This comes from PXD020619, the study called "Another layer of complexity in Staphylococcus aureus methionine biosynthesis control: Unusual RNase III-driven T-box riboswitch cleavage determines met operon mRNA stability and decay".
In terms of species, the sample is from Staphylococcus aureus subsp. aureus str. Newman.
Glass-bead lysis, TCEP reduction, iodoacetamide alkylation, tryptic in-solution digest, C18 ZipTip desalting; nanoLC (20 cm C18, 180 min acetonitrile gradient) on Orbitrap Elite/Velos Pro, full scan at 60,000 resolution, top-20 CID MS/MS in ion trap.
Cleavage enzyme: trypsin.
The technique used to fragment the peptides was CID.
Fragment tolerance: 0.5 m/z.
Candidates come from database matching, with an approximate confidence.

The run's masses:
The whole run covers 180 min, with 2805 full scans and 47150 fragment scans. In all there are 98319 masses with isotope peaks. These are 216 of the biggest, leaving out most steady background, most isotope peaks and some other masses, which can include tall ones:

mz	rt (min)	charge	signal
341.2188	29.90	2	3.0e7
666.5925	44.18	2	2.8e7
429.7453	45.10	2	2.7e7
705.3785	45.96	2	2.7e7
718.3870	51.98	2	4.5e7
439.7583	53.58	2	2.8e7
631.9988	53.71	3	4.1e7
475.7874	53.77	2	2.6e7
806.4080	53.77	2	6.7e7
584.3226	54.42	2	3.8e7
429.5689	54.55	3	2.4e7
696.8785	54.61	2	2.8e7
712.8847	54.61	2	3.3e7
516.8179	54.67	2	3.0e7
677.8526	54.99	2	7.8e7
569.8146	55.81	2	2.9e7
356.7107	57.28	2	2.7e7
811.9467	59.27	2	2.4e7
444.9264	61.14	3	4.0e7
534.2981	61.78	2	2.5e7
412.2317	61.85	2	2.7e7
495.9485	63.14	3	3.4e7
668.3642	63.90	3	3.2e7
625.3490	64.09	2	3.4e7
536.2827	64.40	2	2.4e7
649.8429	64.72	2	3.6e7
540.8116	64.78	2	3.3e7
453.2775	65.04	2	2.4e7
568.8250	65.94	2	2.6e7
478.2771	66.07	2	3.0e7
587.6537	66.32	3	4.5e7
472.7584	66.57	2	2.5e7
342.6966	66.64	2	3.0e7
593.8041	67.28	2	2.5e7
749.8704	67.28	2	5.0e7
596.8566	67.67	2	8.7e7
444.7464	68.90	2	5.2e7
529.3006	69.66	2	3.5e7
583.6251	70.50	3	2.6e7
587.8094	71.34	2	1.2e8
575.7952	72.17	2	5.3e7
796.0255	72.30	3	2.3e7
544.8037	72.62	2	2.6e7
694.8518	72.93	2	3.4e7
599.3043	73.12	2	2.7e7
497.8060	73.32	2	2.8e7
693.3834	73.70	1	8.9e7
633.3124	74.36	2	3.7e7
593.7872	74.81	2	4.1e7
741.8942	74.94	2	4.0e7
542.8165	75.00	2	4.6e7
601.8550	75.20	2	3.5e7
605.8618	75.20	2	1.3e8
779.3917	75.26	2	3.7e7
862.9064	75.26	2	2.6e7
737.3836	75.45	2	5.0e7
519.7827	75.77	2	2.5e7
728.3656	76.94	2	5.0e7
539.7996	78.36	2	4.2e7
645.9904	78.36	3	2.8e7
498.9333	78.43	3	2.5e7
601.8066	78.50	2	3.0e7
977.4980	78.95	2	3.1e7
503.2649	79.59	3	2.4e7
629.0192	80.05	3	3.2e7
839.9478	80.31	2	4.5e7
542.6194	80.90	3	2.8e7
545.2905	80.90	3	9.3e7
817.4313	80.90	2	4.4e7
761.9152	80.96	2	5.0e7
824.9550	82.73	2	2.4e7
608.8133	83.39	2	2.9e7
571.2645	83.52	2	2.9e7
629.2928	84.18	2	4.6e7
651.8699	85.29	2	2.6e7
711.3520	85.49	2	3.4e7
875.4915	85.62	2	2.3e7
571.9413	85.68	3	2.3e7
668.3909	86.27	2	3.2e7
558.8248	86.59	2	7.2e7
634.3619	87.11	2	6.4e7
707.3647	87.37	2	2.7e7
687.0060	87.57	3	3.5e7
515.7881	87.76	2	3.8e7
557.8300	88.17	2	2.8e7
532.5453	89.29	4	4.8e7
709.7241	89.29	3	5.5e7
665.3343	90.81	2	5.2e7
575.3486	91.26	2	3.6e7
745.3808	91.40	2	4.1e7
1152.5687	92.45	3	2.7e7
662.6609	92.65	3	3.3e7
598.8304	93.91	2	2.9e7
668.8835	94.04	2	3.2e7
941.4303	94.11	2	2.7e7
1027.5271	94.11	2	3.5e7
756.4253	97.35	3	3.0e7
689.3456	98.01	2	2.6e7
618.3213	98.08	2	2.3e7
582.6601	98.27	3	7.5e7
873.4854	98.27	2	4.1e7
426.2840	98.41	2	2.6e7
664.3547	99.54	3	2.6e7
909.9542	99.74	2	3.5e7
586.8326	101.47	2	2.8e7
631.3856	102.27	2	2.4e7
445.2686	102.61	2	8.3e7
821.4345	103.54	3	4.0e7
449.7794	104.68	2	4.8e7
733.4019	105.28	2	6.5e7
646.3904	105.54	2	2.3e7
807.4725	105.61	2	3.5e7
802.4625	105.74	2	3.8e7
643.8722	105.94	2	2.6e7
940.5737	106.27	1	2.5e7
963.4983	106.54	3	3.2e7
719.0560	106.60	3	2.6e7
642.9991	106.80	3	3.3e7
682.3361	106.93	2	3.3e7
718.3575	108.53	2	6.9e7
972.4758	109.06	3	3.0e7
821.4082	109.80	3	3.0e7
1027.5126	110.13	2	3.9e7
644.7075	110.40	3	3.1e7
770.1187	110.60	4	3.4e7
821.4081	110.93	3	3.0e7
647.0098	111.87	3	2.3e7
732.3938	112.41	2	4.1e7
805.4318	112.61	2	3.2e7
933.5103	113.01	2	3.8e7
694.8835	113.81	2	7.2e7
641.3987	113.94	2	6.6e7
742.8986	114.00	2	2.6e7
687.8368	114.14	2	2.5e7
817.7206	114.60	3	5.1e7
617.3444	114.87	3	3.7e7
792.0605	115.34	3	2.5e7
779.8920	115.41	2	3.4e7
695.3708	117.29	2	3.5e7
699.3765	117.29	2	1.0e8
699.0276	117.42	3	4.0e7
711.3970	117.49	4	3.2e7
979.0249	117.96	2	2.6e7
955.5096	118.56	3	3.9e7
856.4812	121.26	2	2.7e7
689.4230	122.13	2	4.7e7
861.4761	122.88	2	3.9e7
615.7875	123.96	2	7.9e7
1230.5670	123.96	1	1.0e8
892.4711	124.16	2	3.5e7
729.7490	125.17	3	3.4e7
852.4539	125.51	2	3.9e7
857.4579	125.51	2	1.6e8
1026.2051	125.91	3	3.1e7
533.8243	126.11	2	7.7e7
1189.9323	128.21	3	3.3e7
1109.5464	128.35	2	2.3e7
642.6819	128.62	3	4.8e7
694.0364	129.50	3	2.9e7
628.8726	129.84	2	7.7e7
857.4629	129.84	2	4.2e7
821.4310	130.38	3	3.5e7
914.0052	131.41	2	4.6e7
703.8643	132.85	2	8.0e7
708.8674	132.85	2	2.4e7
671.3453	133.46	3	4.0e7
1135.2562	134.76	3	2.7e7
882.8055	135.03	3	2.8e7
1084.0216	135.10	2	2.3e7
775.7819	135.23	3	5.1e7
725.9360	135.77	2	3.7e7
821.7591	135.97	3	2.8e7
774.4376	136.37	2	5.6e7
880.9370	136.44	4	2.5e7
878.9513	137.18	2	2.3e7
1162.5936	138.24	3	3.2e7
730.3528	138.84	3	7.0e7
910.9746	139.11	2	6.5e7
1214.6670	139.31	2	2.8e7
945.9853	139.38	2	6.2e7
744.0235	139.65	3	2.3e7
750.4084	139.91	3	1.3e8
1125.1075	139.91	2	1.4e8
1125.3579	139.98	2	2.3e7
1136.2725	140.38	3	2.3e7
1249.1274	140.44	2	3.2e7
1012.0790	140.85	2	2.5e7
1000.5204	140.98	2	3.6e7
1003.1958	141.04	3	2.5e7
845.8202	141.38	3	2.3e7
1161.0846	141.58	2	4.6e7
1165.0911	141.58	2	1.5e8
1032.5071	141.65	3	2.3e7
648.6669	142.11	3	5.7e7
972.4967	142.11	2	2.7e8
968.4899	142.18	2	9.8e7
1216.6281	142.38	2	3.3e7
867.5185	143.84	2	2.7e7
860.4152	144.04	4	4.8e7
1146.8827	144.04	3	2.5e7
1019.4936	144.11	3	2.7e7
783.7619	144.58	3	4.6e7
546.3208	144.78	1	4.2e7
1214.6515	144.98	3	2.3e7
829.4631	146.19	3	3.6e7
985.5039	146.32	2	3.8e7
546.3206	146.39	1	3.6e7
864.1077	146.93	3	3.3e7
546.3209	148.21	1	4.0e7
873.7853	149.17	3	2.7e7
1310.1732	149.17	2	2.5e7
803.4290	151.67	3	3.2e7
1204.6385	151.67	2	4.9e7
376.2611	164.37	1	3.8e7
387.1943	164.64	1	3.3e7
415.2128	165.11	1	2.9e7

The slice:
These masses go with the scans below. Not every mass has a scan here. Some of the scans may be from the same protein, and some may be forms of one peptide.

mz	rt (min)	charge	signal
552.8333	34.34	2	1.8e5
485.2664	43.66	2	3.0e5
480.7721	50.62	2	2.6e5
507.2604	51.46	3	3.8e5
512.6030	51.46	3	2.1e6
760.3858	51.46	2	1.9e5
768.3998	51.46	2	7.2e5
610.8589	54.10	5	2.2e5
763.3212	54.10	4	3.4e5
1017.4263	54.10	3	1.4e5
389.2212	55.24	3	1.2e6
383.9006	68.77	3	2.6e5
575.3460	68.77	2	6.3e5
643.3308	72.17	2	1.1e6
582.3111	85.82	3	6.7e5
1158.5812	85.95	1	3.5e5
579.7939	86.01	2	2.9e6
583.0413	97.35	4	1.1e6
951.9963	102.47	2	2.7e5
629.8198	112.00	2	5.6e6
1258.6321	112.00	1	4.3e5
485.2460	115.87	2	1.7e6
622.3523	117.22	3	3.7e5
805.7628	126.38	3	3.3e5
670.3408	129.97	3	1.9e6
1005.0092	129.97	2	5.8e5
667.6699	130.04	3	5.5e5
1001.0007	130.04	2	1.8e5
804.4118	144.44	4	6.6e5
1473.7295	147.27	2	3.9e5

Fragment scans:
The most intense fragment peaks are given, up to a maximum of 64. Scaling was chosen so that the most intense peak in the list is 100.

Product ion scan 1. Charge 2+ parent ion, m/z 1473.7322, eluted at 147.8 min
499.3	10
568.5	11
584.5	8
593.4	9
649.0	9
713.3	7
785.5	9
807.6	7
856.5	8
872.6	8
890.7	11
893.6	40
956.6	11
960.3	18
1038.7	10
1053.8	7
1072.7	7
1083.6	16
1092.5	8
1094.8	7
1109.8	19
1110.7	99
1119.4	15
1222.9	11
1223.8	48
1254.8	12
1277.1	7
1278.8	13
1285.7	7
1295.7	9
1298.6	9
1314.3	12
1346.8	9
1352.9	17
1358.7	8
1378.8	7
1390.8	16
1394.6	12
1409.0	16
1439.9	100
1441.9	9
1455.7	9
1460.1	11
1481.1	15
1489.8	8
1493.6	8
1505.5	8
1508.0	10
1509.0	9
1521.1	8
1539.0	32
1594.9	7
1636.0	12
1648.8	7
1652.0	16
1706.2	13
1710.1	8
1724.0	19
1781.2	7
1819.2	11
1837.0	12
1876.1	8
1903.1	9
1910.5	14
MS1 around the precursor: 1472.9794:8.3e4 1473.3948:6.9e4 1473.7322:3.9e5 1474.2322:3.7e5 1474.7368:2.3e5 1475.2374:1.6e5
Match: IQEELNYFEEIVSEIGC(cam)PVIDVSQK(+8) (prob. 0.99)
Protein: Putative pyruvate, phosphate dikinase regulatory protein (NWMN_1466, A6QHA6) (or a close relative)
Peak labels:
y5: 584.5
b7-H2O: 872.6
b7: 890.7
y8: 893.6
y9: 1053.8
y10: 1110.7
y11: 1223.8
b10-NH3: 1278.8
b10: 1295.7
y12: 1352.9
b11-H2O: 1390.8
y13: 1439.9
b12-H2O: 1489.8
b12: 1508.0
b12 iso1: 1509.0
y14-H2O: 1521.1
y14: 1539.0
b13: 1594.9
y15: 1652.0
b14: 1724.0
y16: 1781.2
b15: 1837.0
b16-H2O: 1876.1

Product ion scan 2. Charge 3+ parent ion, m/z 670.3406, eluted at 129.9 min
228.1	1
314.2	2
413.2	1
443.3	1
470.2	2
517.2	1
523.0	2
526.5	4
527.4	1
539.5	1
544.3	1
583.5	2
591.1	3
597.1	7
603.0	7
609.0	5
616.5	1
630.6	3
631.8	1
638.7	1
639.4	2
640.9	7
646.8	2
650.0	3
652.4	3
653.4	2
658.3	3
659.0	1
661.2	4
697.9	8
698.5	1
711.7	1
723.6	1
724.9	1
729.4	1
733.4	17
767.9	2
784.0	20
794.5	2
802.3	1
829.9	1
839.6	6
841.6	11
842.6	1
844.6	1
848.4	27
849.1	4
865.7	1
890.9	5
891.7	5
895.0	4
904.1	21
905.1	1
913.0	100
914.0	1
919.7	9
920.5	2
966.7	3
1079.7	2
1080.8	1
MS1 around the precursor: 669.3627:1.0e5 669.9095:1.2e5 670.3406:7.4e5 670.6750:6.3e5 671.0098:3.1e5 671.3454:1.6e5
Match: AIEETANDIIHYIEQNK(+8) (prob. 0.99)
Protein: Putative pyruvate, phosphate dikinase regulatory protein (NWMN_1466, A6QHA6) (or a close relative)
Peak labels:
y9(2+): 583.5
y11(2+): 697.9
y12(2+) or b13-H2O(2+): 733.4
y13(2+): 784.0
y14-H2O(2+): 839.6
y14(2+): 848.4
y15-H2O(2+): 904.1
y15(2+): 913.0

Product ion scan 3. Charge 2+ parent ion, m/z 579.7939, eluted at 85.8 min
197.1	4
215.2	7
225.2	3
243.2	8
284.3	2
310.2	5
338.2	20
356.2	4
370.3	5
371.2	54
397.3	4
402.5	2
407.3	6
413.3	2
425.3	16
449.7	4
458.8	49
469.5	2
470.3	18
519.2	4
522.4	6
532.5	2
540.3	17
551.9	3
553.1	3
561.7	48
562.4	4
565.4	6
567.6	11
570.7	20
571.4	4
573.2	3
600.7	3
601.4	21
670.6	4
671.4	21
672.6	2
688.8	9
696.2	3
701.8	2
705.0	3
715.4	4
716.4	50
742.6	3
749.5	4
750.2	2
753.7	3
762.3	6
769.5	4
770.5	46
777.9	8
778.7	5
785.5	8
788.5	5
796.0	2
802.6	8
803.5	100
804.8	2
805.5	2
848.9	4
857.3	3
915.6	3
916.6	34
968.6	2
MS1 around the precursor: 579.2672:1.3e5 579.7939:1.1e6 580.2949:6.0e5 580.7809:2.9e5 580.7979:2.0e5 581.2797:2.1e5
Match: ELLSDMVSEK(+8) (prob. 0.99)
Protein: Cell division protein FtsA (ftsA, P63764)
Peak labels:
a2: 215.2
b2-H2O: 225.2
b2: 243.2
y2: 284.3
b3-H2O: 338.2
b3: 356.2
y3: 371.2
b4-H2O: 425.3
y8(2+): 458.8
y4: 470.3
b5-H2O: 540.3
p-H2O(2+): 570.7
y5: 601.4
b6-H2O: 671.4
b6-H2O iso1: 672.6
y6: 716.4
b7-H2O: 770.5
y7-H2O: 785.5
b7: 788.5
y7: 803.5
y8: 916.6

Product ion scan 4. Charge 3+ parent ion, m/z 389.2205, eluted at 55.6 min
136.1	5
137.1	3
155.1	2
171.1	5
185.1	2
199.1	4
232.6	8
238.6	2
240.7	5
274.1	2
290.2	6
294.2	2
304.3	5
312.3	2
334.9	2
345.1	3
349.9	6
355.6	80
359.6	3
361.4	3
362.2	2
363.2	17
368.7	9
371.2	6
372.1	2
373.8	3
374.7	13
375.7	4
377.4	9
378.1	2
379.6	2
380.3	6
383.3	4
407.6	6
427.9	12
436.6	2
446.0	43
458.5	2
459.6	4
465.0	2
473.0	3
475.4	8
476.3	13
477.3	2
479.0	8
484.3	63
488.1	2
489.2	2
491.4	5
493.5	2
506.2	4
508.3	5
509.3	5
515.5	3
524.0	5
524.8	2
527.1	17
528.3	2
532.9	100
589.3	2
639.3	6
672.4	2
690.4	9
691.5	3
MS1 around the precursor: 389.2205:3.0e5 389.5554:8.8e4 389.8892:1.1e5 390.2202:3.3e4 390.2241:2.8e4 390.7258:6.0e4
Match: TPLSQYLAHK(+8) (prob. 0.99)
Protein: Putative pyruvate, phosphate dikinase regulatory protein (NWMN_1466, A6QHA6) (or a close relative)
Peak labels:
imm(Y): 136.1
y1: 155.1
a2: 171.1
b2: 199.1
y9(3+): 355.6
y3: 363.2
y7(2+): 427.9
y4: 476.3
y4 iso1: 477.3
y8(2+): 484.3
y9(2+): 532.9
y5: 639.3
b6: 690.4
b6 iso1: 691.5

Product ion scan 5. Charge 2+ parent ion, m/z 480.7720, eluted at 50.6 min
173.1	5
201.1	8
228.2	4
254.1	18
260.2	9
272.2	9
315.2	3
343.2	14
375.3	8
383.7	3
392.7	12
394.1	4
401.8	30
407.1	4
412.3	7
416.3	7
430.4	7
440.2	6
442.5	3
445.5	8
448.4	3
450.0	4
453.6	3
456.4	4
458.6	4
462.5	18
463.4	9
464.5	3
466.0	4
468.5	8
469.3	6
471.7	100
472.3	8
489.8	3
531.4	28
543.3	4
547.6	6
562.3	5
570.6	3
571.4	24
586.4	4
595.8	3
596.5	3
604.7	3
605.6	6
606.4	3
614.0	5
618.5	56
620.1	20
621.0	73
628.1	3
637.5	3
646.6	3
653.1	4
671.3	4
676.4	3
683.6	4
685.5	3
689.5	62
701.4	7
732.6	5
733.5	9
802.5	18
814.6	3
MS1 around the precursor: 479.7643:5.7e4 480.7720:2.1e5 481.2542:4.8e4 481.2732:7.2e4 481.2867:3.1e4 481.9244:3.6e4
Match: ASIASGVDIK (prob. 0.99)
Protein: Cell division protein FtsA (ftsA, P63764)
Peak labels:
b3-H2O: 254.1
y2: 260.2
b3: 272.2
a4: 315.2
b4: 343.2
y3: 375.3
y8(2+): 401.8
b5-H2O: 412.3
b5: 430.4
y4-H2O: 456.4
p-H2O(2+): 471.7
y5: 531.4
b7: 586.4
y6: 618.5
y7: 689.5
b8: 701.4
y8: 802.5
b9: 814.6

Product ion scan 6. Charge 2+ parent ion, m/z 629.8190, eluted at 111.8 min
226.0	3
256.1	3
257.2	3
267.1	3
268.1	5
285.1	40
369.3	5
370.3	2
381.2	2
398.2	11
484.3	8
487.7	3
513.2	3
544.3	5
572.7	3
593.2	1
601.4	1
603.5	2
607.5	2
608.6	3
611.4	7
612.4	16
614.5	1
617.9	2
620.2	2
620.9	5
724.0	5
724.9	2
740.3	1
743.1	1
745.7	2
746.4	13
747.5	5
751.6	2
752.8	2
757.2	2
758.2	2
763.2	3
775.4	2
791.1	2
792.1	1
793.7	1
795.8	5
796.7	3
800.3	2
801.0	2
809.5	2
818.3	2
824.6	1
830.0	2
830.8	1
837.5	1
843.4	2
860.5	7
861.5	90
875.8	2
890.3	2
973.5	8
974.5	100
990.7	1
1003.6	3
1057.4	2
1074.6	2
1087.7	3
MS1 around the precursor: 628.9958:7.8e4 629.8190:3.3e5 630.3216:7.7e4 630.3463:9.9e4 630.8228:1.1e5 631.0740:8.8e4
Match: NGLIDDFDIAR(+10) (prob. 0.99)
Protein: Cell division protein FtsA (ftsA, P63764)
Peak labels:
y2: 256.1
a3: 257.2
b3-H2O: 267.1
b3-NH3: 268.1
b3: 285.1
y3: 369.3
b4: 398.2
y4: 484.3
y8(2+): 487.7
b5: 513.2
y9(2+): 544.3
b6-NH3: 611.4
p-H2O(2+): 620.9
y6: 746.4
y6 iso1: 747.5
b7: 775.4
y7: 861.5
b8: 890.3
y8: 974.5
b9: 1003.6
y9: 1087.7

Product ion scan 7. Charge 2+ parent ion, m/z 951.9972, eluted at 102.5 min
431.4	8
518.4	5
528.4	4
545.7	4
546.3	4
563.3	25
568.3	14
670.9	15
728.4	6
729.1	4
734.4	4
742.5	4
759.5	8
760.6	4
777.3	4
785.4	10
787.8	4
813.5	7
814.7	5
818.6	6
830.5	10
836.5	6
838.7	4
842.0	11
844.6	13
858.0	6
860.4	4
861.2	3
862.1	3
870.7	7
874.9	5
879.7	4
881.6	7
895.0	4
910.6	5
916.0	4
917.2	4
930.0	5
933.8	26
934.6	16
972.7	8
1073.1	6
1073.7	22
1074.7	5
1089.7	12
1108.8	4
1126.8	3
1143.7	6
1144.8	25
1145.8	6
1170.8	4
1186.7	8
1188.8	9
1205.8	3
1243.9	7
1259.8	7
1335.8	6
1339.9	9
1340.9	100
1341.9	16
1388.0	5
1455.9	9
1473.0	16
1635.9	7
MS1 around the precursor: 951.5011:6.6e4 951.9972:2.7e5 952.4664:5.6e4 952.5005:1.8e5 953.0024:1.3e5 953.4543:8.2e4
Match: YGLNDPVATQYLHYLK(+8) (prob. 0.99)
Protein: Oligopeptide transport system permease protein (NWMN_0856, A0A0H3KFE0)
Peak labels:
y3: 431.4
b5-NH3: 546.3
b5: 563.3
y4: 568.3
y11(2+): 670.9
b7-NH3: 742.5
b7: 759.5
b7 iso1: 760.6
y13(2+): 785.4
b8-NH3: 813.5
b8: 830.5
y14(2+): 842.0
y6: 844.6
y15(2+): 870.7
y7: 972.7
y8: 1073.7
y8 iso1: 1074.7
y9-H2O: 1126.8
y9: 1144.8
y9 iso1: 1145.8
y10: 1243.9
b12: 1335.8
y11: 1340.9
y11 iso1: 1341.9
y12: 1455.9
b13: 1473.0
b14: 1635.9

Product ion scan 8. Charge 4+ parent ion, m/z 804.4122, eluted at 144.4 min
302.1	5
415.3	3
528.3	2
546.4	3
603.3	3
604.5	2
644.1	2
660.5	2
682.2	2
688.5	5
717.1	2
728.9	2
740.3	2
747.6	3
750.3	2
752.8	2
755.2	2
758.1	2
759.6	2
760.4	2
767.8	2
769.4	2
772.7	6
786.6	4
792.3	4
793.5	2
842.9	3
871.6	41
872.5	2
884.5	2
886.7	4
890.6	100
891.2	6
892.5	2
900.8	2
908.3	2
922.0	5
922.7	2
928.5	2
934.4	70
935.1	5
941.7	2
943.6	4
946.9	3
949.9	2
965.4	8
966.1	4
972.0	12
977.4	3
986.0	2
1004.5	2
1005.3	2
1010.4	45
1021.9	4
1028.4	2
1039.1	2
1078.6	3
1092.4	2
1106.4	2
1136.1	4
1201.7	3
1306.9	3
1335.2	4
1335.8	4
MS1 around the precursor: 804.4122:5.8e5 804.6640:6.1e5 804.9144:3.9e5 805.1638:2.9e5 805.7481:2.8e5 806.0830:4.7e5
Match: SVDIMGPLMDLLSASVEEK(+8)PYNEPGIVHR(+10) (prob. 0.99)
Protein: Putative pyruvate, phosphate dikinase regulatory protein (NWMN_1466, A6QHA6) (or a close relative)
Peak labels:
b3: 302.1
b4: 415.3
b5-H2O: 528.3
b5: 546.4
b6: 603.3
y6: 688.5
y14(2+): 842.9
y15(2+): 886.7
y24(3+): 890.6
y16(2+): 922.0
y25(3+): 934.4
y26(3+): 972.0
y27(3+): 1010.4
y19(2+): 1078.6
y20(2+): 1136.1
y21(2+): 1201.7
y23(2+): 1306.9
y24(2+): 1335.2

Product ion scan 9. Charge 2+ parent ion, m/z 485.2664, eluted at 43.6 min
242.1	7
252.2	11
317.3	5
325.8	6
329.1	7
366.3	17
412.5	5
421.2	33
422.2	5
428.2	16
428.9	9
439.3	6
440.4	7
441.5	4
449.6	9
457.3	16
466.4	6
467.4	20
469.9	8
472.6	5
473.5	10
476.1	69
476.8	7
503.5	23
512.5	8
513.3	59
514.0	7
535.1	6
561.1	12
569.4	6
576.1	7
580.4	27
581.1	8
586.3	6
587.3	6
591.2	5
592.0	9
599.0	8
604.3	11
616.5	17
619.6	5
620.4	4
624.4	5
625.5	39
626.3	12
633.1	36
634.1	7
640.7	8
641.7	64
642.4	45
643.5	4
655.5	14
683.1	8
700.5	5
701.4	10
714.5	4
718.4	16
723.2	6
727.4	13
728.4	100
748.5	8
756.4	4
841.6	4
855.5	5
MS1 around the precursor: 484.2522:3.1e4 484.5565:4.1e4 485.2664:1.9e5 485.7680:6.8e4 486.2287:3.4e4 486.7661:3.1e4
Match: AGISQFNPK(+8) (prob. 0.99)
Protein: Putative pyruvate, phosphate dikinase regulatory protein (NWMN_1466, A6QHA6) (or a close relative)
Peak labels:
b3: 242.1
y2: 252.2
b4: 329.1
y3: 366.3
y7(2+): 421.2
b5-H2O: 439.3
b5: 457.3
p-H2O(2+): 476.1
y4: 513.3
b6-H2O: 586.3
b6-NH3: 587.3
b6: 604.3
y5-NH3: 624.4
b7-H2O: 700.5
b7-NH3: 701.4
b7: 718.4
y6: 728.4
y7: 841.6

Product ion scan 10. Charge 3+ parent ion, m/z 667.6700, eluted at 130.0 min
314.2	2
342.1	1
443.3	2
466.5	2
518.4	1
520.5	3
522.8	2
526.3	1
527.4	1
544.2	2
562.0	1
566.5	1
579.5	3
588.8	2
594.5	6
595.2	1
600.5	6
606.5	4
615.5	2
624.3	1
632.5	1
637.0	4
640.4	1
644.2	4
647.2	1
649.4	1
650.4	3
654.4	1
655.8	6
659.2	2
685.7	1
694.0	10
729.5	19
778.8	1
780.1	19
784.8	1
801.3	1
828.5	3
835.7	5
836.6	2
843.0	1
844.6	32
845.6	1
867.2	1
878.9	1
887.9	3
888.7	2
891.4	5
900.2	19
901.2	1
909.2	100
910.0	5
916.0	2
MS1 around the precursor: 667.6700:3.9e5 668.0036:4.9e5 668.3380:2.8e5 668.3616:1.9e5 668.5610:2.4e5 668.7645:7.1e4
Against scan 2, the neutral mass is about 8.01 Da lighter. Moved by the same mass, divided by the ion's charge: that scan's y9(2+) to 579.5, y11(2+) to 694.0, y13(2+) to 780.1, y15(2+) to 909.2.
Match: AIEETANDIIHYIEQNK (prob. 0.99)
Protein: Putative pyruvate, phosphate dikinase regulatory protein (NWMN_1466, A6QHA6) (or a close relative)
Peak labels:
y9(2+): 579.5
y15(3+): 606.5
y10(2+): 637.0
y16(3+): 644.2
y11(2+): 694.0
b7 or y12(2+): 729.5
y13(2+): 780.1
y14-H2O(2+): 835.7
y14(2+) or b8: 844.6
y15-H2O(2+): 900.2
y15(2+): 909.2

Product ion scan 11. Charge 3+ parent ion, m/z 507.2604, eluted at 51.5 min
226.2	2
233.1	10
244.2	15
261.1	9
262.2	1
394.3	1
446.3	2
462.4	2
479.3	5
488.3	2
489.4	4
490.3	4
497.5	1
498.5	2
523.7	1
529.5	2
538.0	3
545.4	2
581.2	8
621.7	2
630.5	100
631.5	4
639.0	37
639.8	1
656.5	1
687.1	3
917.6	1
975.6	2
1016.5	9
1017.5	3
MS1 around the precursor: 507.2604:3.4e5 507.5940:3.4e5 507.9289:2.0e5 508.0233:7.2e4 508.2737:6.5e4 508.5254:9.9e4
Match: FIVDKENEVSDPK (prob. 0.99)
Protein: Cell division protein FtsA (ftsA, P63764)
Peak labels:
a2: 233.1
y2: 244.2
b2: 261.1
y4: 446.3
b8-H2O(2+): 479.3
b8(2+): 488.3
b9(2+): 538.0
y5: 545.4
y10(2+) or b10(2+): 581.2
y11(2+): 630.5
b11(2+): 639.0
y12(2+): 687.1
y8: 917.6
b8: 975.6

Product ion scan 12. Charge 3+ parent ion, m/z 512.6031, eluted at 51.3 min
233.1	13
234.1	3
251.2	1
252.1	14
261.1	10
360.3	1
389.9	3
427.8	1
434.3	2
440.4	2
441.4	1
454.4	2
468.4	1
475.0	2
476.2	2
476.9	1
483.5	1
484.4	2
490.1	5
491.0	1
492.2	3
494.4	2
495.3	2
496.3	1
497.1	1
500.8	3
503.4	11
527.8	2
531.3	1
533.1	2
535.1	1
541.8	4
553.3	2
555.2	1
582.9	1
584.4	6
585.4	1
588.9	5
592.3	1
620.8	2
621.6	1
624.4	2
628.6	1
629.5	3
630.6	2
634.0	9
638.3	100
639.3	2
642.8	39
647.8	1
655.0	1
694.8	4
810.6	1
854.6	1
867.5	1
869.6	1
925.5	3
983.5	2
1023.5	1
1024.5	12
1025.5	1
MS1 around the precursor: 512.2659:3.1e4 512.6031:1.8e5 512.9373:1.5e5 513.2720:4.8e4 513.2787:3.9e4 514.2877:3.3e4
Compared with scan 11, the neutral mass is about 16.03 Da heavier. Shared peaks include scan 11's b2. Moved by the same mass, divided by the ion's charge: scan 11's y11(2+) to 638.3, y12(2+) to 694.8.
Match: FIVDK(+8)ENEVSDPK(+8) (prob. 0.99)
Protein: Cell division protein FtsA (ftsA, P63764)
Peak labels:
a2: 233.1
y2: 252.1
b2: 261.1
y7-H2O(2+): 389.9
b8(2+): 492.2
b9(2+): 541.8
y5: 553.3
y10(2+): 588.9
y11-H2O(2+): 629.5
b11-H2O(2+): 634.0
y11(2+): 638.3
b11(2+): 642.8
y12(2+): 694.8
y8: 925.5
b8: 983.5

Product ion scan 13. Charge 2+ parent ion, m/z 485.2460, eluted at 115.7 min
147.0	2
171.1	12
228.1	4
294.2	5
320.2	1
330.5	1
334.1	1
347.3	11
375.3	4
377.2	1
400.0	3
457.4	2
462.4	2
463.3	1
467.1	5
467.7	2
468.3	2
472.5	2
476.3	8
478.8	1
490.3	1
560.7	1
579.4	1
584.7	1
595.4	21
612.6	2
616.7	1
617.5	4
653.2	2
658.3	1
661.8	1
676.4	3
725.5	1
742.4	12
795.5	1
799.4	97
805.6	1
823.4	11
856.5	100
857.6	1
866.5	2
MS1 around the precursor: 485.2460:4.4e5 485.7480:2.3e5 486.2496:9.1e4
Match: LGGFDWFK (prob. 0.99)
Protein: Cell division protein FtsA (ftsA, P63764)
Peak labels:
b2: 171.1
b3: 228.1
y2: 294.2
a4: 347.3
b4: 375.3
p-H2O(2+): 476.3
y4: 595.4
b6: 676.4
y5: 742.4
y6: 799.4
b7: 823.4
y7: 856.5
y7 iso1: 857.6

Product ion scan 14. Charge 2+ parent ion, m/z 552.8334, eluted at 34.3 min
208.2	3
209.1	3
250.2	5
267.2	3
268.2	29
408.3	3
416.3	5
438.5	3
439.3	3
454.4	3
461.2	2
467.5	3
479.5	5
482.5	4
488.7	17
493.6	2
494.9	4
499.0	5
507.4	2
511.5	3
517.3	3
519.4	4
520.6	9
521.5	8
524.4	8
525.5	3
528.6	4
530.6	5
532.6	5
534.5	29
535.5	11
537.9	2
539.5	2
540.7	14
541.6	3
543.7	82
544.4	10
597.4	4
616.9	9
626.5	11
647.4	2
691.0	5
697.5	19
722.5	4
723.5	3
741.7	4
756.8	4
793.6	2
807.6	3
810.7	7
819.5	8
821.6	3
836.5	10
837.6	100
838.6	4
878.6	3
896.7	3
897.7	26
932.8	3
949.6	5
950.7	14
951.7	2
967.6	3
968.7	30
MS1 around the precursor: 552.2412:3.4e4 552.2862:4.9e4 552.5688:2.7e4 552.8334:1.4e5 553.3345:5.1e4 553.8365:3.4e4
Match: K(+8)ASIASGVDIK(+8) (prob. 0.99)
Protein: Cell division protein FtsA (ftsA, P63764)
Peak labels:
b2: 208.2
a3: 267.2
y2: 268.2
b5: 479.5
y4: 482.5
y5: 539.5
p-H2O(2+): 543.7
y6: 626.5
y7: 697.5
b8: 722.5
y8-NH3: 793.6
y8: 810.7
b9-H2O: 819.5
b9: 837.6
b9 iso1: 838.6
y9: 897.7
b10: 950.7
y10: 968.7

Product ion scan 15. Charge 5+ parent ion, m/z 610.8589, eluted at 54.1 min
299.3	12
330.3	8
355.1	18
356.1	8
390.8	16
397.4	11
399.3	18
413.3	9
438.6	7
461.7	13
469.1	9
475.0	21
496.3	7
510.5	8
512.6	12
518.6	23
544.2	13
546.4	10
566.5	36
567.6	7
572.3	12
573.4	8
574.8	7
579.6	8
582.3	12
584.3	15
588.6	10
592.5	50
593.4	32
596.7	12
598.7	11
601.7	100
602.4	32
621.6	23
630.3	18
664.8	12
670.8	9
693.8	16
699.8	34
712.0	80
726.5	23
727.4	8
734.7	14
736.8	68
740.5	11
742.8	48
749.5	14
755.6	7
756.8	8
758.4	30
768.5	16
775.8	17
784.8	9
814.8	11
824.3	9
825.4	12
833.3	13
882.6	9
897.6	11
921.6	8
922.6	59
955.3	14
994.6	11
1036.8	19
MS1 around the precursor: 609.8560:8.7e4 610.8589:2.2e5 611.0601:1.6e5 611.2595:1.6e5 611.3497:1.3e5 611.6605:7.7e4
Match: DTHENEVESTDEEIYQSEDNHQEHK(+8) (prob. 0.99)
Protein: Cell division protein FtsA (ftsA, P63764)
Peak labels:
b5(2+): 299.3
b7(2+): 413.3
y9(2+): 566.5
y10(2+): 630.3
y16(3+): 670.8
y17(3+): 699.8
y11(2+): 712.0
y18(3+): 742.8
b13-H2O(2+): 749.5
b13(2+): 758.4
y12(2+): 768.5
b14(2+): 814.8
b7: 825.4
y13(2+): 833.3
y14(2+): 897.6
y15(2+): 955.3

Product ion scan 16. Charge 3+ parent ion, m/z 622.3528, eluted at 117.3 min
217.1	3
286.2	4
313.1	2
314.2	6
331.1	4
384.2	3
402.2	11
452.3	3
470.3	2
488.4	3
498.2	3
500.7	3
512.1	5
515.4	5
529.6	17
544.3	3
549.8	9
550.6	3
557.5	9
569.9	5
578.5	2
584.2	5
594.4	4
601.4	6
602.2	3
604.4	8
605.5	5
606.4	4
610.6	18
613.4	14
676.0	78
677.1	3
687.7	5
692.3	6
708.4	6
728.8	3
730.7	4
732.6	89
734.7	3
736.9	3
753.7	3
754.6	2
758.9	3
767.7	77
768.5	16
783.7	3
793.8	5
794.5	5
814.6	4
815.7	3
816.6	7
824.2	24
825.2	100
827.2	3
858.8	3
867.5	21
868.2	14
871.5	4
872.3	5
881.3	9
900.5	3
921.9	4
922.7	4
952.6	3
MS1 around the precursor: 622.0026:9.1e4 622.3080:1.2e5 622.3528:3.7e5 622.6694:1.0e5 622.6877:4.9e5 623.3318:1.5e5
Match: DTNAIIVYTLIK(+8)PEMK(+8) (prob. 0.99)
Protein: Putative pyruvate, phosphate dikinase regulatory protein (NWMN_1466, A6QHA6) (or a close relative)
Peak labels:
b2: 217.1
y2: 286.2
b3-H2O: 313.1
b3: 331.1
b4-H2O: 384.2
b4: 402.2
b5: 515.4
y9(2+): 569.9
y10-H2O(2+): 610.6
y11(2+): 676.0
y12(2+): 732.6
y13(2+): 767.7
y14(2+): 825.2

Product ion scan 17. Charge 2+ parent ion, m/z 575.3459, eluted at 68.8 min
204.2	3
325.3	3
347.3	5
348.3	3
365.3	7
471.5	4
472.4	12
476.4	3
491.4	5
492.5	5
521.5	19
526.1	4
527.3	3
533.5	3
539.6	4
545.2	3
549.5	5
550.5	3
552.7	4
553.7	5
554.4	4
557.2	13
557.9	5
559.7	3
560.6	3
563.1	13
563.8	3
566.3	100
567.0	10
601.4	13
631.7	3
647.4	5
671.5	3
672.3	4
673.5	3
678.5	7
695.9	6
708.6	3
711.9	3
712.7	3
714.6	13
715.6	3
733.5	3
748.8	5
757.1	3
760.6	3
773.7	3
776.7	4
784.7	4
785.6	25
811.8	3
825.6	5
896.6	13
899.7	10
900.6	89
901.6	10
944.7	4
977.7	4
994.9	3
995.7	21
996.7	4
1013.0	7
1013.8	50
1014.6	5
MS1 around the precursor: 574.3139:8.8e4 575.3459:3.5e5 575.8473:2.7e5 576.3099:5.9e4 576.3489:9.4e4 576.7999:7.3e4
Match: K(+8)IDAIEFAVK(+8) (prob. 0.99)
Protein: Putative pyruvate, phosphate dikinase regulatory protein (NWMN_1466, A6QHA6) (or a close relative)
Peak labels:
y3: 325.3
b3-H2O: 347.3
b3: 365.3
y4: 472.4
a5: 521.5
b5: 549.5
p-H2O(2+): 566.3
y5: 601.4
b6: 678.5
y6: 714.6
y6 iso1: 715.6
y7: 785.6
b7: 825.6
b8: 896.6
y8: 900.6
y8 iso1: 901.6
b9-H2O: 977.7
b9: 995.7
y9: 1013.8
y9 iso1: 1014.6

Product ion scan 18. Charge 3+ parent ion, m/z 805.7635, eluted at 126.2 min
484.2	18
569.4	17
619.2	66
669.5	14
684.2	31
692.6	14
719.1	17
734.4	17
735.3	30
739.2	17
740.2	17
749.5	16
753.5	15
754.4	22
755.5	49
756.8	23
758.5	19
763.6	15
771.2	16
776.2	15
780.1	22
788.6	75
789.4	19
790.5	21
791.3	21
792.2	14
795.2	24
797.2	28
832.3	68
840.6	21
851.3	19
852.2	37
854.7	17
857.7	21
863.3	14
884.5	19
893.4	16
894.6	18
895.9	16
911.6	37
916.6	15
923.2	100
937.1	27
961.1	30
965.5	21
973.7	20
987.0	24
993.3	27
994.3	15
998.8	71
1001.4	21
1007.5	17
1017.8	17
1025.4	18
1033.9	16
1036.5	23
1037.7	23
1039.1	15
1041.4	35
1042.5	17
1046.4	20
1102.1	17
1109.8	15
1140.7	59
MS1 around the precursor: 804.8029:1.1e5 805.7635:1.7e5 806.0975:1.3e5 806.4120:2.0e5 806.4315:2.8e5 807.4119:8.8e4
Match: VMNVPIVPEVTPPDGLYDINPK(+8) (prob. 0.40)
Protein: Putative pyruvate, phosphate dikinase regulatory protein (NWMN_1466, A6QHA6), if the peptide is right
Peak labels:
y11(2+): 619.2
y12(2+): 669.5
y13(2+): 719.1
b7: 753.5
y15(2+): 832.3
b17(2+): 911.6
b19(2+) or y9-NH3: 1025.4

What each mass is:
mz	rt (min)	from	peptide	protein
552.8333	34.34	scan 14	K(+8)ASIASGVDIK(+8)	ftsA
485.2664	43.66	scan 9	AGISQFNPK(+8)	NWMN_1466 (or a close relative)
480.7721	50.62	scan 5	ASIASGVDIK	ftsA
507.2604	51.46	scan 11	FIVDKENEVSDPK	ftsA
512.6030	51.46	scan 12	FIVDK(+8)ENEVSDPK(+8)	ftsA
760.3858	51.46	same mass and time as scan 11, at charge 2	FIVDKENEVSDPK	ftsA
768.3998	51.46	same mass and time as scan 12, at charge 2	FIVDK(+8)ENEVSDPK(+8)	ftsA
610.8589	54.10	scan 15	DTHENEVESTDEEIYQSEDNHQEHK(+8)	ftsA
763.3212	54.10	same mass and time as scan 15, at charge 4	DTHENEVESTDEEIYQSEDNHQEHK(+8)	ftsA
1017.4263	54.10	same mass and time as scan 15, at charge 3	DTHENEVESTDEEIYQSEDNHQEHK(+8)	ftsA
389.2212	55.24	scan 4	TPLSQYLAHK(+8)	NWMN_1466 (or a close relative)
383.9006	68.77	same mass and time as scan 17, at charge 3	K(+8)IDAIEFAVK(+8)	NWMN_1466 (or a close relative)
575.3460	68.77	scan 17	K(+8)IDAIEFAVK(+8)	NWMN_1466 (or a close relative)
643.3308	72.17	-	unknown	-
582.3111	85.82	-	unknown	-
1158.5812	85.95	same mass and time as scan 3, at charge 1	ELLSDMVSEK(+8)	ftsA
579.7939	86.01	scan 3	ELLSDMVSEK(+8)	ftsA
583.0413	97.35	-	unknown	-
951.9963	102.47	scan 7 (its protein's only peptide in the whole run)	YGLNDPVATQYLHYLK(+8)	Oligopeptide transport system permease protein (A0A0H3KFE0) (rests on one peptide)
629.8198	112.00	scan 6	NGLIDDFDIAR(+10)	ftsA
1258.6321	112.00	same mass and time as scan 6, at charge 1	NGLIDDFDIAR(+10)	ftsA
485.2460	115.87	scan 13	LGGFDWFK	ftsA
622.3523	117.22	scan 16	DTNAIIVYTLIK(+8)PEMK(+8)	NWMN_1466 (or a close relative)
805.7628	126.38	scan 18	VMNVPIVPEVTPPDGLYDINPK(+8) (only a guess)	NWMN_1466, if the peptide is right
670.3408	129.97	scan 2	AIEETANDIIHYIEQNK(+8)	NWMN_1466 (or a close relative)
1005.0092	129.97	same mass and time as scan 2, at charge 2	AIEETANDIIHYIEQNK(+8)	NWMN_1466 (or a close relative)
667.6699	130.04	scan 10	AIEETANDIIHYIEQNK	NWMN_1466 (or a close relative)
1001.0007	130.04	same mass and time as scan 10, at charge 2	AIEETANDIIHYIEQNK	NWMN_1466 (or a close relative)
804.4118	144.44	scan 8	SVDIMGPLMDLLSASVEEK(+8)PYNEPGIVHR(+10)	NWMN_1466 (or a close relative)
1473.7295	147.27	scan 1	IQEELNYFEEIVSEIGC(cam)PVIDVSQK(+8)	NWMN_1466 (or a close relative)

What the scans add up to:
- Scans 1, 2, 4, 8, 9, 10, 16 and 17: 7 peptides of Putative pyruvate, phosphate dikinase regulatory protein (NWMN_1466, A6QHA6). These scans cover residues 23-31, 58-73, 87-115, 123-132, 158-167 and 229-270 of its 272 residues. Each could also come from a close relative. Scan 18 may belong here too.
- Scans 3, 5, 6, 11, 12, 13, 14 and 15: 7 peptides of Cell division protein FtsA (ftsA, P63764). These scans cover residues 43-53, 62-72, 131-143, 334-343, 405-412 and 419-443 of its 470 residues.